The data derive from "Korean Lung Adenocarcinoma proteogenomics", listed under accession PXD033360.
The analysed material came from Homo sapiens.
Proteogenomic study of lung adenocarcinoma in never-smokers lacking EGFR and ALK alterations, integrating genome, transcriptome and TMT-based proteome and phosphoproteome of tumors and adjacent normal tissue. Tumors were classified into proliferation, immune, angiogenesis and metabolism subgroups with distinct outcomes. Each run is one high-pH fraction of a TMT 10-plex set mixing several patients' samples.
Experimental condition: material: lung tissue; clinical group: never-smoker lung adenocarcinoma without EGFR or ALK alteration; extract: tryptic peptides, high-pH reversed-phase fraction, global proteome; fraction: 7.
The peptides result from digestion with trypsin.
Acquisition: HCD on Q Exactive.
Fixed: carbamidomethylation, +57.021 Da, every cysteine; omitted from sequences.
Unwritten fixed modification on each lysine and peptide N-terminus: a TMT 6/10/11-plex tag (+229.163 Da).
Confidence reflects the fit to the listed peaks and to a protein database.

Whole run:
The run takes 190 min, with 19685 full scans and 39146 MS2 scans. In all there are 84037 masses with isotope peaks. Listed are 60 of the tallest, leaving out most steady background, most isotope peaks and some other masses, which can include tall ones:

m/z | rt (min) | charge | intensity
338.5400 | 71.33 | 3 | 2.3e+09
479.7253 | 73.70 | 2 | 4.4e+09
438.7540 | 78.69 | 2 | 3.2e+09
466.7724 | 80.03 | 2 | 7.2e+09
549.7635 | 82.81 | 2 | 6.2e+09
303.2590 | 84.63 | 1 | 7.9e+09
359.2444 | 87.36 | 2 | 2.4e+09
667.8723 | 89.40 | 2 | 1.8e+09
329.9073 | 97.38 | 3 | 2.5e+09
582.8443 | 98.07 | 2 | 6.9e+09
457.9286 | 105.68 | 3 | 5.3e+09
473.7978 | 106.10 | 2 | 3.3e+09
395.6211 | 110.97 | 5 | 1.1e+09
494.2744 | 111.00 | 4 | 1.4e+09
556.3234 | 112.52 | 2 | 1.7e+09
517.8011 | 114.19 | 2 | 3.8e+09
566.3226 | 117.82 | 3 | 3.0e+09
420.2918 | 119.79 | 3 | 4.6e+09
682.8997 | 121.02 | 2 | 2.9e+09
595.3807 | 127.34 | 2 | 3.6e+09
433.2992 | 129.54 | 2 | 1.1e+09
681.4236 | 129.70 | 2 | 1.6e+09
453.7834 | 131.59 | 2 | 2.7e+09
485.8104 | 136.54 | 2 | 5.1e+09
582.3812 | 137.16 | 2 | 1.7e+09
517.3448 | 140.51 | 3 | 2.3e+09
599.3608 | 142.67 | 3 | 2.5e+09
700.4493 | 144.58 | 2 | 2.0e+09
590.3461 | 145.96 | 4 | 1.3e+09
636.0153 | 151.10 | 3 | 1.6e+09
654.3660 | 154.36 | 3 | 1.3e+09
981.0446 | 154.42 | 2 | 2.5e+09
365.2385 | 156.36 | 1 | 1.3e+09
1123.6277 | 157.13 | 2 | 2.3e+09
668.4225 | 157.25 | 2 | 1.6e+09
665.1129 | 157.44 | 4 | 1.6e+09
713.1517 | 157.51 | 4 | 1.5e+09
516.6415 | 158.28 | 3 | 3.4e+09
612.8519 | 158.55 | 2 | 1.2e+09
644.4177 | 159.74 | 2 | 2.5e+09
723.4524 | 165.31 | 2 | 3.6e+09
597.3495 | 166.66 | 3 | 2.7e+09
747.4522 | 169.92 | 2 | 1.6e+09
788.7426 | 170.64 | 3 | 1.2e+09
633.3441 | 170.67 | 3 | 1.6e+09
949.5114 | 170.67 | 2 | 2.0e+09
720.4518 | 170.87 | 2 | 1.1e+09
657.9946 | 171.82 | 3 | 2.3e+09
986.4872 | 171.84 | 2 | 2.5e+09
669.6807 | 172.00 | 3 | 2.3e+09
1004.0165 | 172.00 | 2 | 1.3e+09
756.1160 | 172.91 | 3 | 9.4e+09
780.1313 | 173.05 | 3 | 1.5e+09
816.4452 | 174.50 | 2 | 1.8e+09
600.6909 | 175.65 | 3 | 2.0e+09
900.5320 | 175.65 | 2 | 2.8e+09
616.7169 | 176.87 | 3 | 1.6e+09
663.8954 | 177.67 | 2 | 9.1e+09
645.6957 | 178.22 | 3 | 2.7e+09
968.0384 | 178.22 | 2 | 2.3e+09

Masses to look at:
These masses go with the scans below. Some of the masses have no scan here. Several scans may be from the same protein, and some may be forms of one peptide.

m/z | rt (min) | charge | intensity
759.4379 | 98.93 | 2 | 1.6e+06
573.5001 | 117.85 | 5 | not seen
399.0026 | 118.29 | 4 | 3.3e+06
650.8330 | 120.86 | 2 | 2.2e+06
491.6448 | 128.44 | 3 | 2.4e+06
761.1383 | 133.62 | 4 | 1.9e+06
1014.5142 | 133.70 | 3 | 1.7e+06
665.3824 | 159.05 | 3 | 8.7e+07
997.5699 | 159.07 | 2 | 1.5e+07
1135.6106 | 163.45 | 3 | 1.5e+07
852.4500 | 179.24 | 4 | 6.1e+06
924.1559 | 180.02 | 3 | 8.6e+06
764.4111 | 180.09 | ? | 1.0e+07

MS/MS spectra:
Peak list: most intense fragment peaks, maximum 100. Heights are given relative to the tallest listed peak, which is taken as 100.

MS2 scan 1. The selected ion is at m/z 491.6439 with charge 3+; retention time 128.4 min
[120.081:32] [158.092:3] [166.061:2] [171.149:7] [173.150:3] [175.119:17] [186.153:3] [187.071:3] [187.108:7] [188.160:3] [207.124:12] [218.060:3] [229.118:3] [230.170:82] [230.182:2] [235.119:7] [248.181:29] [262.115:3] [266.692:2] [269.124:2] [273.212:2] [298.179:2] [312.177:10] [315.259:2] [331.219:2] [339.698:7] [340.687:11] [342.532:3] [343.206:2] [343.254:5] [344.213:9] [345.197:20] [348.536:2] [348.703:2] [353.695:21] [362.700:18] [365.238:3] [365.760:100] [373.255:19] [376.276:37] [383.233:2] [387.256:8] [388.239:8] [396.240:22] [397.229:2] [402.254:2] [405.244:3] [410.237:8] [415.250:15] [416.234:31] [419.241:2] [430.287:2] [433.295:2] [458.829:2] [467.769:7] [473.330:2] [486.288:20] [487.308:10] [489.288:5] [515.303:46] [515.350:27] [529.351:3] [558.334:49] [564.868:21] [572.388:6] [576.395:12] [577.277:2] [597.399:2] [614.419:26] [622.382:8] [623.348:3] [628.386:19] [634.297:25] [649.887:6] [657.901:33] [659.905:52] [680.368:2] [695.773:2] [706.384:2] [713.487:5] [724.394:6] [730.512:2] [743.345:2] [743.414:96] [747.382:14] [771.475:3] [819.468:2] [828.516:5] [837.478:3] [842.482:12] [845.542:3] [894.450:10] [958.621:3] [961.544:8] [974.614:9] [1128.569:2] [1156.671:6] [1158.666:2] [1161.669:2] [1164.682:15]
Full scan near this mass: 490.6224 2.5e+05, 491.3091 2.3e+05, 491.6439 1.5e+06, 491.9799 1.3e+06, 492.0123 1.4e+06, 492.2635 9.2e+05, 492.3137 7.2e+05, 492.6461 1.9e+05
Explained peaks: 376.276: y1 | 266.692: y2²⁺ | 730.512: y4 | 365.760: y4²⁺ | 845.542: y5 | 958.621: y6 | 529.351: y7²⁺ | 564.868: y8²⁺ | 345.197: b1 | 416.234: b2 | 515.303: b3 | 628.386: b4 | 743.414: b5 | 842.482: b6 | 515.350: y2-NH3 | 614.419: y3-NH3 | 713.487: y4-NH3 | 828.516: y5-NH3 | 388.239: a2 | 487.308: a3 | 230.170: whole tag
Suggested sequence: DAVLDVVRK [near certain, 99%]
Protein: Tubulin beta-4A chain (TUBB4A, P04350) (or a close relative)

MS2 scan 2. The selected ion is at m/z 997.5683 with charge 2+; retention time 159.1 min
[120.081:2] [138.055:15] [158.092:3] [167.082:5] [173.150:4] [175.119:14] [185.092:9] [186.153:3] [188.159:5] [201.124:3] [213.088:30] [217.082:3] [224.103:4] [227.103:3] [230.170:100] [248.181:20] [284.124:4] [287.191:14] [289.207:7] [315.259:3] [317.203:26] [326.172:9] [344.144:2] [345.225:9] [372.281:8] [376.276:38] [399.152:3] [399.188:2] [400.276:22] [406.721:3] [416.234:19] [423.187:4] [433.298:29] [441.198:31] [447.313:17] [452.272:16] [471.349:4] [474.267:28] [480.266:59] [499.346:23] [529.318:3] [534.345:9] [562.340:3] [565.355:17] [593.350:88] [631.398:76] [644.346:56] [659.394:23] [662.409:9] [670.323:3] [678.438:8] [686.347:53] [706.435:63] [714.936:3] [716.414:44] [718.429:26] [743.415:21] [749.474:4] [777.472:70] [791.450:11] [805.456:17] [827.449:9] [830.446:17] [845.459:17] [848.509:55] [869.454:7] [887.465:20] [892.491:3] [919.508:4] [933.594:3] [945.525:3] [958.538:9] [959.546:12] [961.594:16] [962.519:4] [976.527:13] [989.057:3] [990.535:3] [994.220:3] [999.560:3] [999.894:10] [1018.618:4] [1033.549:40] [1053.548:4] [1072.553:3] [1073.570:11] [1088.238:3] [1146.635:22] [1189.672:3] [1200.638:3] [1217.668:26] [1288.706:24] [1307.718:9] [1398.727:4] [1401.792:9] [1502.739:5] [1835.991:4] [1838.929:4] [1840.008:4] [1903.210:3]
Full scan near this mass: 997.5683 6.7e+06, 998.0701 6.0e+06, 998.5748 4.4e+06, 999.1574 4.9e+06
Explained peaks: 376.276: y1 | 447.313: y2 | 534.345: y3 | 631.398: y4 | 718.429: y5 | 805.456: y6 | 919.508: y7 | 976.527: y8 | 1033.549: y9 | 1146.635: y10 | 1217.668: y11 | 1288.706: y12 | 1401.792: y13 | 317.203: b1 | 480.266: b2 | 593.350: b3 | 706.435: b4 | 777.472: b5 | 848.509: b6 | 961.594: b7 | 1018.618: b8 | 1189.672: b10 | 1200.638: y11-NH3 | 289.207: a1 | 452.272: a2 | 565.355: a3 | 678.438: a4 | 749.474: a5 | 933.594: a7 | 989.057: precursor-NH3²⁺ | 167.082: internal SP-H2O | 185.092: internal SP | 230.170: whole tag
Suggested sequence: SYLLAALGGNSSPSAK [near certain, 99%]
Protein: Large ribosomal subunit protein P2 (RPLP2, P05387)

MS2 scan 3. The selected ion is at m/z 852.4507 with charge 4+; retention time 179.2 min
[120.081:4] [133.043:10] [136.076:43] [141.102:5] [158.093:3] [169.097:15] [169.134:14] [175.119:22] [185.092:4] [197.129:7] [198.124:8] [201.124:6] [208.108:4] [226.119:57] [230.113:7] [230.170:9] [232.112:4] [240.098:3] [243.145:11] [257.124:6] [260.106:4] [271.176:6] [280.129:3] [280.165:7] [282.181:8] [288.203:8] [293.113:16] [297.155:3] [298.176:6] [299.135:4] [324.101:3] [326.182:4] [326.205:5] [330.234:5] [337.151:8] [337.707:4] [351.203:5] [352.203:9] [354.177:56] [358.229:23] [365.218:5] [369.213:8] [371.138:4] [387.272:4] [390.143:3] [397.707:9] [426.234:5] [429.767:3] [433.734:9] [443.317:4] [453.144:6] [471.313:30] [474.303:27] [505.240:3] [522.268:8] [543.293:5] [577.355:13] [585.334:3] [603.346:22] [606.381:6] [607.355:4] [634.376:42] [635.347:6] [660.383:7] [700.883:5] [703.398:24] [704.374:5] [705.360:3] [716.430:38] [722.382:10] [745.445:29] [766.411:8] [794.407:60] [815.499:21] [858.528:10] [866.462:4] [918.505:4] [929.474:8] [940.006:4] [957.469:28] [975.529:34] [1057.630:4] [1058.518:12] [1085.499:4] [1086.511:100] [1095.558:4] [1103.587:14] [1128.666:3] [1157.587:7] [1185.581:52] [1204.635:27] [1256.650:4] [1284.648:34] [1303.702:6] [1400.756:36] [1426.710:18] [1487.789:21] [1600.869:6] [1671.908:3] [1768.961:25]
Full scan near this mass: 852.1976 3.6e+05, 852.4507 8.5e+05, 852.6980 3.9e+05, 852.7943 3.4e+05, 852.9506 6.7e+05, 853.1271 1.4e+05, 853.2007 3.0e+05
Explained peaks: 175.119: y1 | 288.203: y2 | 387.272: y3 | 474.303: y4 | 603.346: y5 | 716.430: y6 | 815.499: y7 | 975.529: y8 | 1103.587: y9 | 1204.635: y10 | 1303.702: y11 | 1400.756: y12 | 700.883: y12²⁺ | 1487.789: y13 | 1600.869: y14 | 1671.908: y15 | 1768.961: y16 | 358.229: b1 | 471.313: b2 | 634.376: b3 | 794.407: b4 | 957.469: b5 | 1086.511: b6 | 1185.581: b7 | 1284.648: b8 | 158.093: y1-NH3 | 271.176: y2-NH3 | 585.334: y5-H2O | 543.293: y9-H2O²⁺ | 940.006: y17-H2O²⁺ | 330.234: a1 | 443.317: a2 | 606.381: a3 | 766.411: a4 | 929.474: a5 | 1058.518: a6 | 1157.587: a7 | 1256.650: a8 | 141.102: internal PA-CO | 169.097: internal PA | 169.134: internal VP-CO | 185.092: internal SP | 197.129: internal VP | 198.124: internal PQ-CO | 201.124: internal LS | 226.119: internal PQ | 230.113: internal TQ | 232.112: internal CV-CO | 257.124: internal QQ | 260.106: internal CV | 280.165: internal LSP-H2O | 282.181: internal PAL | 293.113: internal YE | 297.155: internal QPA | 298.176: internal LSP | 324.101: internal YC | 354.177: internal PQQ | 369.213: internal PALS | 390.143: internal TQC | 426.234: internal PVTQ | 453.144: internal CYE | 522.268: internal PQQPA | 635.347: internal PQQPAL | 133.043: imm C(cam) | 136.076: imm Y | 230.170: whole tag
Suggested sequence: QLYCYEVVPQQPALSPVTQCVLESVLR as its M+1 isotope [near certain, 98%]
Protein: Isoform 3 of Coronin-7 (CORO7, P57737-3) (or a close relative)

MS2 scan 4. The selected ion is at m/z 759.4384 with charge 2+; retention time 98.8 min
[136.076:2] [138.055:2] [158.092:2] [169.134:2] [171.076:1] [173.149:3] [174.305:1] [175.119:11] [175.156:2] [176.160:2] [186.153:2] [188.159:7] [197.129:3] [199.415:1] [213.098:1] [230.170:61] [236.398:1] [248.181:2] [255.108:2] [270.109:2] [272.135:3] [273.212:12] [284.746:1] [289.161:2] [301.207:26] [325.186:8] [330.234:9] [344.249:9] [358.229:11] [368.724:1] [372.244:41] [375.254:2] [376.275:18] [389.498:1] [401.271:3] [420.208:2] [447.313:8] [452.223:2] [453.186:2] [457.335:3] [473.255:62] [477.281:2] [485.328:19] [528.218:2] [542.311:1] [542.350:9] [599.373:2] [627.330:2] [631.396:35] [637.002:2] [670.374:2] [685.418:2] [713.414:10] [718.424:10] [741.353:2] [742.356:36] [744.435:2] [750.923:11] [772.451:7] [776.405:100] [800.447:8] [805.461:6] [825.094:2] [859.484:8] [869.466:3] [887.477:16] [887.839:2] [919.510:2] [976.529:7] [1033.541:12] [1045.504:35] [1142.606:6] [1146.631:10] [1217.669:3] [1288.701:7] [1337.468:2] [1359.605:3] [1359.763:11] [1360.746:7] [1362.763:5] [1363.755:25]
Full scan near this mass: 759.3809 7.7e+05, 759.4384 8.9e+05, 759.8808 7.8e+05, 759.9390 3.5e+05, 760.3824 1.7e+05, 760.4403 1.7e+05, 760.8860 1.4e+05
Relative to scan 2, the neutral mass is about 476.26 Da lighter. Recurring here: scan 2's y4, y5, y6, y7, y8, y9, y10 and y11. Shifted by that mass: scan 2's b5 to 301.207 (b1 here), b6 to 372.244 (b2 here), b7 to 485.328 (b3 here), b8 to 542.350 (b4 here), b10 to 713.414 (b6 here).
Explained peaks: 376.275: y1 | 447.313: y2 | 631.396: y4 | 718.424: y5 | 805.461: y6 | 919.510: y7 | 976.529: y8 | 1033.541: y9 | 1146.631: y10 | 1217.669: y11 | 301.207: b1 | 372.244: b2 | 485.328: b3 | 542.350: b4 | 599.373: b5 | 713.414: b6 | 800.447: b7 | 887.477: b8 | 1142.606: b11 | 869.466: b8-H2O | 273.212: a1 | 344.249: a2 | 457.335: a3 | 685.418: a6 | 772.451: a7 | 859.484: a8 | 750.923: precursor-NH3²⁺ | 230.170: whole tag
Suggested sequence: AALGGNSSPSAK [near certain, 99%]
Protein: Large ribosomal subunit protein P2 (RPLP2, P05387)

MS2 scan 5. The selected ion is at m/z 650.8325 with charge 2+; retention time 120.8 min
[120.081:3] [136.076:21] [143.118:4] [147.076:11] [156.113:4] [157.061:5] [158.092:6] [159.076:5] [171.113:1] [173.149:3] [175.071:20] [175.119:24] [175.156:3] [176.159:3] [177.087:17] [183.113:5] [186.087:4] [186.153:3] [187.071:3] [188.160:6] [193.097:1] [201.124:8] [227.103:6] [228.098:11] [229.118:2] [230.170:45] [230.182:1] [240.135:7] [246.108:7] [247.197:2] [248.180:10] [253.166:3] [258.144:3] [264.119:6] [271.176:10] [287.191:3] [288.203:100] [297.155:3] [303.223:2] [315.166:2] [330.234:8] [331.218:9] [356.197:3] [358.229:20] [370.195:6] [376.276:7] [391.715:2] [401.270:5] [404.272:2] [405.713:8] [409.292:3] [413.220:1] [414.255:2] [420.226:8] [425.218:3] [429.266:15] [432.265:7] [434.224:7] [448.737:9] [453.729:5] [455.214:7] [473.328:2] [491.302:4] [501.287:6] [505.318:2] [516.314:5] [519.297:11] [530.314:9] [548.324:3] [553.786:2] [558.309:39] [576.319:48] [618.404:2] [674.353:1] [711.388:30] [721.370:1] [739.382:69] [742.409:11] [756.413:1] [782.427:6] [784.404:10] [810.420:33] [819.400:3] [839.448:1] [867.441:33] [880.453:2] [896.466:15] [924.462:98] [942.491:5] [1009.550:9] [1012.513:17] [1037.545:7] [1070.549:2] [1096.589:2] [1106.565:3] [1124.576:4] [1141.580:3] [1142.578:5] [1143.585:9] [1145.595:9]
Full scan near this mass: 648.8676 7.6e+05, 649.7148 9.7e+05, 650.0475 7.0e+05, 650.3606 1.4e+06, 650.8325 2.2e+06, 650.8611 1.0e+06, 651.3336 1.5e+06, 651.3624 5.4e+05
Explained peaks: 177.087: y2 | 264.119: y3 | 434.224: y5 | 331.218: b1 | 432.265: b2 | 519.297: b3 | 576.319: b4 | 739.382: b5 | 810.420: b6 | 867.441: b7 | 924.462: b8 | 1037.545: b9 | 1124.576: b10 | 159.076: y2-H2O | 246.108: y3-H2O | 414.255: b2-H2O | 501.287: b3-H2O | 558.309: b4-H2O | 721.370: b5-H2O | 1106.565: b10-H2O | 303.223: a1 | 404.272: a2 | 491.302: a3 | 548.324: a4 | 711.388: a5 | 782.427: a6 | 839.448: a7 | 896.466: a8 | 1009.550: a9 | 1096.589: a10 | 143.118: internal GL-CO | 147.076: internal SS-CO | 157.061: internal SS-H2O | 171.113: internal GL | 175.071: internal SS | 183.113: internal LS-H2O | 186.087: internal AGG | 201.124: internal LS | 240.135: internal GLS-H2O | 258.144: internal GLS | 315.166: internal GGLS | 136.076: imm Y | 230.170: whole tag
Suggested sequence: TTSGYAGGLSSA [near certain, 99%]
Protein: Keratin, type II cytoskeletal 8 (KRT8, P05787) (or a close relative)

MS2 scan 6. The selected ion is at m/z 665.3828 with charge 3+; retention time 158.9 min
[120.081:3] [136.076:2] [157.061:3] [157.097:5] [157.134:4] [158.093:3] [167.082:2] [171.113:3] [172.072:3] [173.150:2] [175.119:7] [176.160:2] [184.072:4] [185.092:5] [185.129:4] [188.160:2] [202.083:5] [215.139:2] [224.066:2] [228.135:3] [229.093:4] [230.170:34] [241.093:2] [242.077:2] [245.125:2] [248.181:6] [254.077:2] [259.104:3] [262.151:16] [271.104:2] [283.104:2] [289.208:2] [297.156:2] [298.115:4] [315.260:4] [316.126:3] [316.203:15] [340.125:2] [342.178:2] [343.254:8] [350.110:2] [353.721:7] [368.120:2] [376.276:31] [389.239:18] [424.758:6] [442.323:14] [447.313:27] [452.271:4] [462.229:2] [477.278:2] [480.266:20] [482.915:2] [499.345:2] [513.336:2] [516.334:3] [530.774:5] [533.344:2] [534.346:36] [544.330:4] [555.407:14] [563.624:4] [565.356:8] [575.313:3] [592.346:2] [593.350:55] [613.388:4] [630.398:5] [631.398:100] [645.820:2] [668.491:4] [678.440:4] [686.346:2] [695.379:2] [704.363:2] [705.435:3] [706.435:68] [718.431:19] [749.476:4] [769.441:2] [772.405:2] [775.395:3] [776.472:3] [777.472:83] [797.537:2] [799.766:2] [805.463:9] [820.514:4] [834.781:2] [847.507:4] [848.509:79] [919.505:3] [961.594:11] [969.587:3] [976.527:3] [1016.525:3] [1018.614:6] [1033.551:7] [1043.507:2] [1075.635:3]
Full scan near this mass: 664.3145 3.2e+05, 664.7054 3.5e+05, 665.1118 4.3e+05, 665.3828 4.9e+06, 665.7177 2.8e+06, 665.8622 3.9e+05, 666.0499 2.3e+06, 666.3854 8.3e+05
The same neutral mass as scan 2, at another charge and at about the same time. Shared peaks include scan 2's y2, y3, y4, y5, y6, y7, y8 and y9.
Explained peaks: 376.276: y1 | 447.313: y2 | 534.346: y3 | 631.398: y4 | 316.203: y4²⁺ | 718.431: y5 | 805.463: y6 | 919.505: y7 | 976.527: y8 | 1033.551: y9 | 480.266: b2 | 593.350: b3 | 706.435: b4 | 777.472: b5 | 848.509: b6 | 961.594: b7 | 1018.614: b8 | 1075.635: b9 | 516.334: y3-H2O | 613.388: y4-H2O | 1016.525: y9-NH3 | 289.208: a1 | 452.271: a2 | 565.356: a3 | 678.440: a4 | 749.476: a5 | 820.514: a6 | 157.097: internal SP-CO | 157.134: internal LA-CO | 167.082: internal SP-H2O | 171.113: internal LG | 172.072: internal GN | 184.072: internal NS-H2O | 185.092: internal SP | 185.129: internal LA | 202.083: internal NS | 228.135: internal LGG | 229.093: internal GGN | 241.093: internal GNS-H2O | 259.104: internal GNS | 316.126: internal GGNS | 342.178: internal LGGN | 136.076: imm Y | 230.170: whole tag
Suggested sequence: SYLLAALGGNSSPSAK [near certain, 99%]
Protein: Large ribosomal subunit protein P2 (RPLP2, P05387)

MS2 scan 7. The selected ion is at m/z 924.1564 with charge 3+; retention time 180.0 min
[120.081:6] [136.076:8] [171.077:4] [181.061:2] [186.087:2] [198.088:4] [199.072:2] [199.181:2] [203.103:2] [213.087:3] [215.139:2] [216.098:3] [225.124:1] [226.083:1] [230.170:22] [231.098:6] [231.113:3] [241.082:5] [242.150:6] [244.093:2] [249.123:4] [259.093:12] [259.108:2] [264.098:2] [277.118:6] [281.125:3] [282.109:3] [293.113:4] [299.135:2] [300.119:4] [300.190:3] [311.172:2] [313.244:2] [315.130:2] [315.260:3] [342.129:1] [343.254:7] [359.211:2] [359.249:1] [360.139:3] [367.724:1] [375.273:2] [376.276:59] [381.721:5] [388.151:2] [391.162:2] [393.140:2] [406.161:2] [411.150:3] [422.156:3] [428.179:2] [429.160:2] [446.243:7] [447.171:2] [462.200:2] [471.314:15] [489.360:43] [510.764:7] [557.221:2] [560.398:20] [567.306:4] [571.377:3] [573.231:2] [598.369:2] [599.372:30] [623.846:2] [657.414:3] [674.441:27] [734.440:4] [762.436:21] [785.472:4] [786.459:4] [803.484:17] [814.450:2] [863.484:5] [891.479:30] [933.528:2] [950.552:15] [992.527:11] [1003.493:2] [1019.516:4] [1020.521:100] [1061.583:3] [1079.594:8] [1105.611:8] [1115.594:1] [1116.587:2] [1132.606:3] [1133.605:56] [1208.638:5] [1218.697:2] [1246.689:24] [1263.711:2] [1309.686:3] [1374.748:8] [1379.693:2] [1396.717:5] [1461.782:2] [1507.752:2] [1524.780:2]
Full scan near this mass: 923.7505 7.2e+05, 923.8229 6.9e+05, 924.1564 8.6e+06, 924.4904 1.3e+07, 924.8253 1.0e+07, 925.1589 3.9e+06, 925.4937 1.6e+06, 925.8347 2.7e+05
Explained peaks: 376.276: y1 | 489.360: y2 | 560.398: y3 | 674.441: y4 | 803.484: y5 | 950.552: y6 | 1079.594: y7 | 1208.638: y8 | 1309.686: y9 | 1396.717: y10 | 1524.780: y11 | 343.254: b1 | 471.314: b2 | 599.372: b3 | 762.436: b4 | 891.479: b5 | 1020.521: b6 | 1133.605: b7 | 1246.689: b8 | 1374.748: b9 | 1461.782: b10 | 359.249: y1-NH3 | 657.414: y4-NH3 | 785.472: y5-H2O | 786.459: y5-NH3 | 933.528: y6-NH3 | 1061.583: y7-H2O | 1379.693: y10-NH3 | 1507.752: y11-NH3 | 1003.493: b6-NH3 | 1115.594: b7-H2O | 1116.587: b7-NH3 | 315.260: a1 | 571.377: a3 | 734.440: a4 | 863.484: a5 | 992.527: a6 | 1105.611: a7 | 1218.697: a8 | 186.087: internal NA | 198.088: internal QS-H2O | 203.103: internal TE-CO | 213.087: internal TE-H2O | 216.098: internal QS | 226.083: internal EN-H2O | 231.098: internal TE | 241.082: internal EE-H2O | 242.150: internal IQ | 244.093: internal EN | 249.123: internal EF-CO | 259.093: internal EE | 259.108: internal EF-H2O | 277.118: internal EF | 293.113: internal YE | 315.130: internal ENA | 342.129: internal TEE-H2O | 360.139: internal TEE | 388.151: internal EEF-H2O | 391.162: internal FEN | 406.161: internal EEF | 422.156: internal YEE | 447.171: internal STEE | 462.200: internal FENA | 120.081: imm F | 136.076: imm Y | 230.170: whole tag
Suggested sequence: LQQYEEIIQSTEEFENALK [near certain, 99%]
Protein: Centromere/kinetochore protein zw10 homolog (ZW10, O43264)

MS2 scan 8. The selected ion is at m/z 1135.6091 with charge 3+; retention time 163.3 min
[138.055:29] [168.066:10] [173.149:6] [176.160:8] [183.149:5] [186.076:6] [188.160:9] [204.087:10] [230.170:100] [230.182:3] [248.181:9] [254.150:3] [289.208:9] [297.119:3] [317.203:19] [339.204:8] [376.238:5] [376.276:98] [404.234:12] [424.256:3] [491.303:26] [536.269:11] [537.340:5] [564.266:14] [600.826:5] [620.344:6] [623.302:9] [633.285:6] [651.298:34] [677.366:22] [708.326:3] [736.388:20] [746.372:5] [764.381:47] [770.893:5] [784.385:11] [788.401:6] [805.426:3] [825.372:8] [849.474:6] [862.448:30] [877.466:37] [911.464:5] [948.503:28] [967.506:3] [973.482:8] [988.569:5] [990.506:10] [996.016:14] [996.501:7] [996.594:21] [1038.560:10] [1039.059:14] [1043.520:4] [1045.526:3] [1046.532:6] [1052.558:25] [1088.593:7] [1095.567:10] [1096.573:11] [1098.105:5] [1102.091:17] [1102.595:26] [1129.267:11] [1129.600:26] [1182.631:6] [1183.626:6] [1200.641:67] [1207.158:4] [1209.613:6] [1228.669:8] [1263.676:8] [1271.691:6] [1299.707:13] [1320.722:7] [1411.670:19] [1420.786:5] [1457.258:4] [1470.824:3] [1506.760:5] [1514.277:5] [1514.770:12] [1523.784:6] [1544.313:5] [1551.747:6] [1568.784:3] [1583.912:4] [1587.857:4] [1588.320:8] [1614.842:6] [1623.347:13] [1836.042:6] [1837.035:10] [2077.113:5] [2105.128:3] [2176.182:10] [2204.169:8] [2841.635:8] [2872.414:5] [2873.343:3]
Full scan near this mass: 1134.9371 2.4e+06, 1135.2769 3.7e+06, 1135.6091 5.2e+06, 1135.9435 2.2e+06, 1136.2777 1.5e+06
Explained peaks: 376.276: y1 | 491.303: y2 | 620.344: y3 | 677.366: y4 | 805.426: y5 | 862.448: y6 | 990.506: y7 | 1200.641: y9 | 600.826: y9²⁺ | 1299.707: y10 | 1836.042: y16 | 1263.676: y22²⁺ | 317.203: b1 | 404.234: b2 | 564.266: b3 | 651.298: b4 | 764.381: b5 | 877.466: b6 | 948.503: b7 | 1095.567: b8 | 1209.613: b9 | 1411.670: b11 | 784.385: b12²⁺ | 967.506: b16²⁺ | 996.016: b17²⁺ | 1052.558: b18²⁺ | 1102.091: b19²⁺ | 1207.158: b21²⁺ | 1514.277: b27²⁺ | 788.401: y5-NH3 | 973.482: y7-NH3 | 1182.631: y9-H2O | 1183.626: y9-NH3 | 2176.182: y19-H2O | 1088.593: y19-H2O²⁺ | 633.285: b4-H2O | 746.372: b5-H2O | 289.208: a1 | 376.238: a2 | 536.269: a3 | 623.302: a4 | 736.388: a5 | 849.474: a6 | 1129.267: precursor-NH3³⁺ | 254.150: internal PGV | 339.204: internal PLQ | 424.256: internal PGVLG | 537.340: internal PGVLGI | 230.170: whole tag | 1096.573: b8 M+1 | 1102.595: b19²⁺ M+1 | 1129.600: precursor-NH3³⁺ M+1 | 1514.770: b27²⁺ M+1 | 1837.035: y16 M+1
Suggested sequence: SSCSLIAFNSDRPGVLGIVPLQGQGEDK as its M+2 isotope [near certain, 99%]
Protein: Isoform 3 of Coronin-7 (CORO7, P57737-3) (or a close relative)

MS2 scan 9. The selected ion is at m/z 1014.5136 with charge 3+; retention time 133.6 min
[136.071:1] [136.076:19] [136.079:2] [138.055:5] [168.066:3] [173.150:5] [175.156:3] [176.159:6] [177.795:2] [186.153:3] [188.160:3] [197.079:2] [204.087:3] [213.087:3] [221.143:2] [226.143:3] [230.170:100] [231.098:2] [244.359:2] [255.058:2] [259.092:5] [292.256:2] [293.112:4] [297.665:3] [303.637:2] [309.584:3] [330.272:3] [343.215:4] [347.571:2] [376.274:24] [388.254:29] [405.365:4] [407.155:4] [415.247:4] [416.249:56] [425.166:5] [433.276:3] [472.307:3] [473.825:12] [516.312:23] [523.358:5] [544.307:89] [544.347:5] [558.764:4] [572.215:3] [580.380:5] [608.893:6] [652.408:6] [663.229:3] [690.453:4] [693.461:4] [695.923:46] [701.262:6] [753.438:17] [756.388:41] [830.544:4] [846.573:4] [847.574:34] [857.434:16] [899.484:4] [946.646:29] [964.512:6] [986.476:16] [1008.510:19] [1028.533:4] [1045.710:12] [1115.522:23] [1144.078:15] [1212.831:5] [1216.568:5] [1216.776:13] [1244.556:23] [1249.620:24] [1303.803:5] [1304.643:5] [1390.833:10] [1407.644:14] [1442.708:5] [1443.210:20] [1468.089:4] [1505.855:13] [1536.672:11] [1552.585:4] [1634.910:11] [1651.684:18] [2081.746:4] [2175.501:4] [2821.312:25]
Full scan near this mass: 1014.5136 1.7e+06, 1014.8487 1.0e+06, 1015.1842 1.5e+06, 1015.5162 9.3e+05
Explained peaks: 376.274: y1 | 847.574: y3 | 946.646: y4 | 473.825: y4²⁺ | 1045.710: y5 | 523.358: y5²⁺ | 580.380: y6²⁺ | 1216.776: y7 | 608.893: y7²⁺ | 1303.803: y8 | 652.408: y8²⁺ | 1390.833: y9 | 695.923: y9²⁺ | 1505.855: y10 | 753.438: y10²⁺ | 1634.910: y11 | 899.484: y12²⁺ | 1028.533: y14²⁺ | 1249.620: y18²⁺ | 416.249: b1 | 544.307: b2 | 756.388: b4 | 857.434: b5 | 986.476: b6 | 1115.522: b7 | 1244.556: b8 | 1536.672: b10 | 1651.684: b11 | 830.544: y3-NH3 | 1304.643: y19-H2O²⁺ | 388.254: a1 | 516.312: a2 | 1216.568: a8 | 1008.510: precursor-H2O³⁺ | 213.087: internal PD | 231.098: internal TE | 259.092: internal EE | 293.112: internal EY | 472.307: internal NK | 572.215: internal PDTEE | 701.262: internal PDTEEE | 136.076: imm Y | 230.170: whole tag
Suggested sequence: WQPDTEEEYEDSSGNVVNKK [near certain, 99%]
Protein: Splicing factor 3A subunit 3 (SF3A3, Q12874)

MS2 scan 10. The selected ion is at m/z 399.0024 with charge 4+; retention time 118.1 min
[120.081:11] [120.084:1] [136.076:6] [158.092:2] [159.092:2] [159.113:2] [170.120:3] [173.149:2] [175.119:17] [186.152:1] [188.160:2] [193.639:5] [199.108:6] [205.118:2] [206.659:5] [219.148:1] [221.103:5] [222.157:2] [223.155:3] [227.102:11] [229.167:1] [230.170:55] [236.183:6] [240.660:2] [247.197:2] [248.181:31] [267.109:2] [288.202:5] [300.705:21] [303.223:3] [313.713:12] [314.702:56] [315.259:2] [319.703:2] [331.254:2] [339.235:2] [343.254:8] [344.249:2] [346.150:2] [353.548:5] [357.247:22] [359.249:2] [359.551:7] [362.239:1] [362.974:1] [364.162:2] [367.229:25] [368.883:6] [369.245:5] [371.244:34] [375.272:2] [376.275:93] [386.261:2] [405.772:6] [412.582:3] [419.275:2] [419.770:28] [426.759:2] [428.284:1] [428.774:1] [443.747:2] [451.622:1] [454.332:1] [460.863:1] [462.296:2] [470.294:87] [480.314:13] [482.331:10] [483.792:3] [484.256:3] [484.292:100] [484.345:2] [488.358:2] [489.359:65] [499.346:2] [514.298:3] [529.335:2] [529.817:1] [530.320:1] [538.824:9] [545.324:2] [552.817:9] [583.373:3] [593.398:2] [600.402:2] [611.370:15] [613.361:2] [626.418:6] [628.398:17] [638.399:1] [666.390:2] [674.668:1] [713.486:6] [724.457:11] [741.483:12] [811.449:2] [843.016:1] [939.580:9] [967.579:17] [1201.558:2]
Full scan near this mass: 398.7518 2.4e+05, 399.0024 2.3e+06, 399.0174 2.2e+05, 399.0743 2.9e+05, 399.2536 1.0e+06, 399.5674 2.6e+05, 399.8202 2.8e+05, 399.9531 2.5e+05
Explained peaks: 376.275: y1 | 489.359: y2 | 626.418: y3 | 313.713: y3²⁺ | 426.759: y5²⁺ | 193.639: b1²⁺ | 628.398: b3 | 314.702: b3²⁺ | 741.483: b4 | 371.244: b4²⁺ | 419.770: b5²⁺ | 967.579: b6 | 484.292: b6²⁺ | 552.817: b7²⁺ | 368.883: b7³⁺ | 359.249: y1-NH3 | 482.331: b2-NH3 | 611.370: b3-NH3 | 724.457: b4-NH3 | 362.239: b4-H2O²⁺ | 600.402: a3 | 713.486: a4 | 939.580: a6 | 199.108: internal PE-CO | 227.102: internal PE | 267.109: internal EH | 346.150: internal PEH-H2O | 364.162: internal PEH | 230.170: whole tag
Suggested sequence: RLELPEHLK [near certain, 99%]
Protein: Riboflavin kinase (RFK, Q969G6)

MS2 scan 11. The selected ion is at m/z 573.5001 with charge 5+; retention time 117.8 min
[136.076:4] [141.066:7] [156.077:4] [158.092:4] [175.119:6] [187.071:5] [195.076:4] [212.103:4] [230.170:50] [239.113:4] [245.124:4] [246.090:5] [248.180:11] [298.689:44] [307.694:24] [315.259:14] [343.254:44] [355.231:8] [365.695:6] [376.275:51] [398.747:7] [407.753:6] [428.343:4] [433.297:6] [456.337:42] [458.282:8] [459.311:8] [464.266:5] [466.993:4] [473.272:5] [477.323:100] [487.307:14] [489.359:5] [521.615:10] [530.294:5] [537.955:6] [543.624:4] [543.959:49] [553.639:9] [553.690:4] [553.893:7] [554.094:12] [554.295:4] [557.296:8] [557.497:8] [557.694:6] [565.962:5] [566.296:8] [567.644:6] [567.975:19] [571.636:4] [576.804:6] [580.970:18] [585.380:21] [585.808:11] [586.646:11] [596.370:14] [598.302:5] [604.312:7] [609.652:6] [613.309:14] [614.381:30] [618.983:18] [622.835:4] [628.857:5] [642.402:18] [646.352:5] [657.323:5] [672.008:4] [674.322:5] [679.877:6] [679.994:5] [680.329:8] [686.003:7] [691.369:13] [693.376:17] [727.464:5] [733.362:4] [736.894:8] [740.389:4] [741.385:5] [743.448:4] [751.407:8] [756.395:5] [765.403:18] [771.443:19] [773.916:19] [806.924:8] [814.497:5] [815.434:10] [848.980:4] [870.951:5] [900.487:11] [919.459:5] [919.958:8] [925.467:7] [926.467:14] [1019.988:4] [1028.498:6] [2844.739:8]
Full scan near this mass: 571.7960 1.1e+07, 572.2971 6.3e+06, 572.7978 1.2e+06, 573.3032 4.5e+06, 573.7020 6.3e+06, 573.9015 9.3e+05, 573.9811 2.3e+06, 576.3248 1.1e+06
Explained peaks: 376.275: y1 | 477.323: y2 | 614.381: y3 | 307.694: y3²⁺ | 727.464: y4 | 814.497: y5 | 407.753: y5²⁺ | 473.272: y6²⁺ | 530.294: y7²⁺ | 343.254: b1 | 456.337: b2 | 585.380: b3 | 642.402: b4 | 771.443: b5 | 900.487: b6 | 628.857: b9²⁺ | 693.376: b10²⁺ | 736.894: b11²⁺ | 765.403: b12²⁺ | 459.311: y2-H2O | 596.370: y3-H2O | 298.689: y3-H2O²⁺ | 355.231: y4-H2O²⁺ | 398.747: y5-H2O²⁺ | 464.266: y6-H2O²⁺ | 585.808: y8-NH3²⁺ | 756.395: b12-H2O²⁺ | 315.259: a1 | 428.343: a2 | 743.448: a5 | 187.071: internal EG | 239.113: internal HT | 246.090: internal NM | 230.170: whole tag
Suggested sequence: LLEGEESRLESGM[+15.9949]QNMSIHTK [very likely, 95%]
Protein: Keratin, type II cytoskeletal 8 (KRT8, P05787) (or a close relative)

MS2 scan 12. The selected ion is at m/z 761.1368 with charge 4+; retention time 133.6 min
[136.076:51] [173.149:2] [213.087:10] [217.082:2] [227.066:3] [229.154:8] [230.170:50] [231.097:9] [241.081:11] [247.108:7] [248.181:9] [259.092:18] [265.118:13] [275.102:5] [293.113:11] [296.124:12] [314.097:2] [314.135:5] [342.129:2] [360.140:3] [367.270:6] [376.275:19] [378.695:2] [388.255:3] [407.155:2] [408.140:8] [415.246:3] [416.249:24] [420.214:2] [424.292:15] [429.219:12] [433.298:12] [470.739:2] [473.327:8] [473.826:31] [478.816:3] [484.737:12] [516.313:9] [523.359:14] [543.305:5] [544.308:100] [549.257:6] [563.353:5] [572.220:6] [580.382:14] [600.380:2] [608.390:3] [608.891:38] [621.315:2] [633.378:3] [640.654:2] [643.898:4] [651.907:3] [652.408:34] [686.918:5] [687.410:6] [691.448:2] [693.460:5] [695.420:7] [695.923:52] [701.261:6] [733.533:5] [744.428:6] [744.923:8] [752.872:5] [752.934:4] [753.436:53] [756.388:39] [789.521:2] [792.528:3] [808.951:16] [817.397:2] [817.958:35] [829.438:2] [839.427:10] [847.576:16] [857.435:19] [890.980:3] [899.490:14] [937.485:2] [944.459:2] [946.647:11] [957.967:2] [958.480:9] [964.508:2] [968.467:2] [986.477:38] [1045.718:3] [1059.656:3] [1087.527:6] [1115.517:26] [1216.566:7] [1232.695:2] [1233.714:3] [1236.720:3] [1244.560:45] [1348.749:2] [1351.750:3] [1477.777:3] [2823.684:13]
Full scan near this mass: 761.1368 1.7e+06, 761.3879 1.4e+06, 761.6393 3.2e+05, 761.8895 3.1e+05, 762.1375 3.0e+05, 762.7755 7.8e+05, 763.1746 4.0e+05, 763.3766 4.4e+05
The same neutral mass as scan 9, in a different charge state and at about the same time. Shared peaks include that scan's y5, y5²⁺, y6²⁺, y7²⁺, y8²⁺, y9²⁺, y10²⁺ and y12²⁺.
Explained peaks: 376.275: y1 | 733.533: y2 | 367.270: y2²⁺ | 847.576: y3 | 424.292: y3²⁺ | 946.647: y4 | 473.826: y4²⁺ | 1045.718: y5 | 523.359: y5²⁺ | 580.382: y6²⁺ | 608.891: y7²⁺ | 652.408: y8²⁺ | 695.923: y9²⁺ | 753.436: y10²⁺ | 817.958: y11²⁺ | 899.490: y12²⁺ | 416.249: b1 | 544.308: b2 | 756.388: b4 | 857.435: b5 | 986.477: b6 | 1115.517: b7 | 1244.560: b8 | 600.380: y7-NH3²⁺ | 643.898: y8-NH3²⁺ | 686.918: y9-H2O²⁺ | 687.410: y9-NH3²⁺ | 744.428: y10-H2O²⁺ | 744.923: y10-NH3²⁺ | 808.951: y11-H2O²⁺ | 890.980: y12-NH3²⁺ | 839.427: b5-H2O | 968.467: b6-H2O | 388.255: a1 | 516.313: a2 | 829.438: a5 | 958.480: a6 | 1087.527: a7 | 1216.566: a8 | 213.087: internal PD | 217.082: internal DT | 231.097: internal TE | 241.081: internal EE-H2O | 259.092: internal EE | 265.118: internal EY-CO | 275.102: internal EY-H2O | 293.113: internal EY | 296.124: internal PDT-H2O | 314.135: internal PDT | 342.129: internal TEE-H2O | 360.140: internal TEE | 408.140: internal YED | 572.220: internal PDTEE | 701.261: internal PDTEEE | 136.076: imm Y | 230.170: whole tag
Suggested sequence: WQPDTEEEYEDSSGNVVNKK [near certain, 99%]
Protein: Splicing factor 3A subunit 3 (SF3A3, Q12874)

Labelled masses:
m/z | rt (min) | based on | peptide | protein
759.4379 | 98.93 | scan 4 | AALGGNSSPSAK | RPLP2
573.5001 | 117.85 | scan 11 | LLEGEESRLESGM[+15.9949]QNMSIHTK | KRT8 (or a close relative)
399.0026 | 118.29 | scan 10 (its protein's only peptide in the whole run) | RLELPEHLK | RFK (rests on one peptide)
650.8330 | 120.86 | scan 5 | TTSGYAGGLSSA | KRT8 (or a close relative)
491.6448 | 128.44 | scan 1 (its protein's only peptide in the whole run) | DAVLDVVRK | TUBB4A (or a close relative) (rests on one peptide)
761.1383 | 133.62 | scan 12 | WQPDTEEEYEDSSGNVVNKK | SF3A3
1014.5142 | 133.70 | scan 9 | WQPDTEEEYEDSSGNVVNKK | SF3A3
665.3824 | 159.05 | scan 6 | SYLLAALGGNSSPSAK | RPLP2
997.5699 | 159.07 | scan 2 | SYLLAALGGNSSPSAK | RPLP2
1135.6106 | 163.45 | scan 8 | SSCSLIAFNSDRPGVLGIVPLQGQGEDK as its M+2 isotope | CORO7 (or a close relative)
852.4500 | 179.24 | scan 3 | QLYCYEVVPQQPALSPVTQCVLESVLR as its M+1 isotope | CORO7 (or a close relative)
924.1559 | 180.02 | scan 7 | LQQYEEIIQSTEEFENALK | ZW10
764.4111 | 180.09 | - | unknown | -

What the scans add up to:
- Scans 2, 4 and 6: 2 peptides of Large ribosomal subunit protein P2 (RPLP2, P05387). These scans cover residues 6-21 of its 115 residues.
- Scans 3 and 8: 2 peptides of Isoform 3 of Coronin-7 (CORO7, P57737-3). These scans cover residues 40-67 and 284-310 of its 1048 residues. Each could also come from a close relative.
- Scans 5 and 11: 2 peptides of Keratin, type II cytoskeletal 8 (KRT8, P05787). These scans cover residues 394-426 of its 483 residues.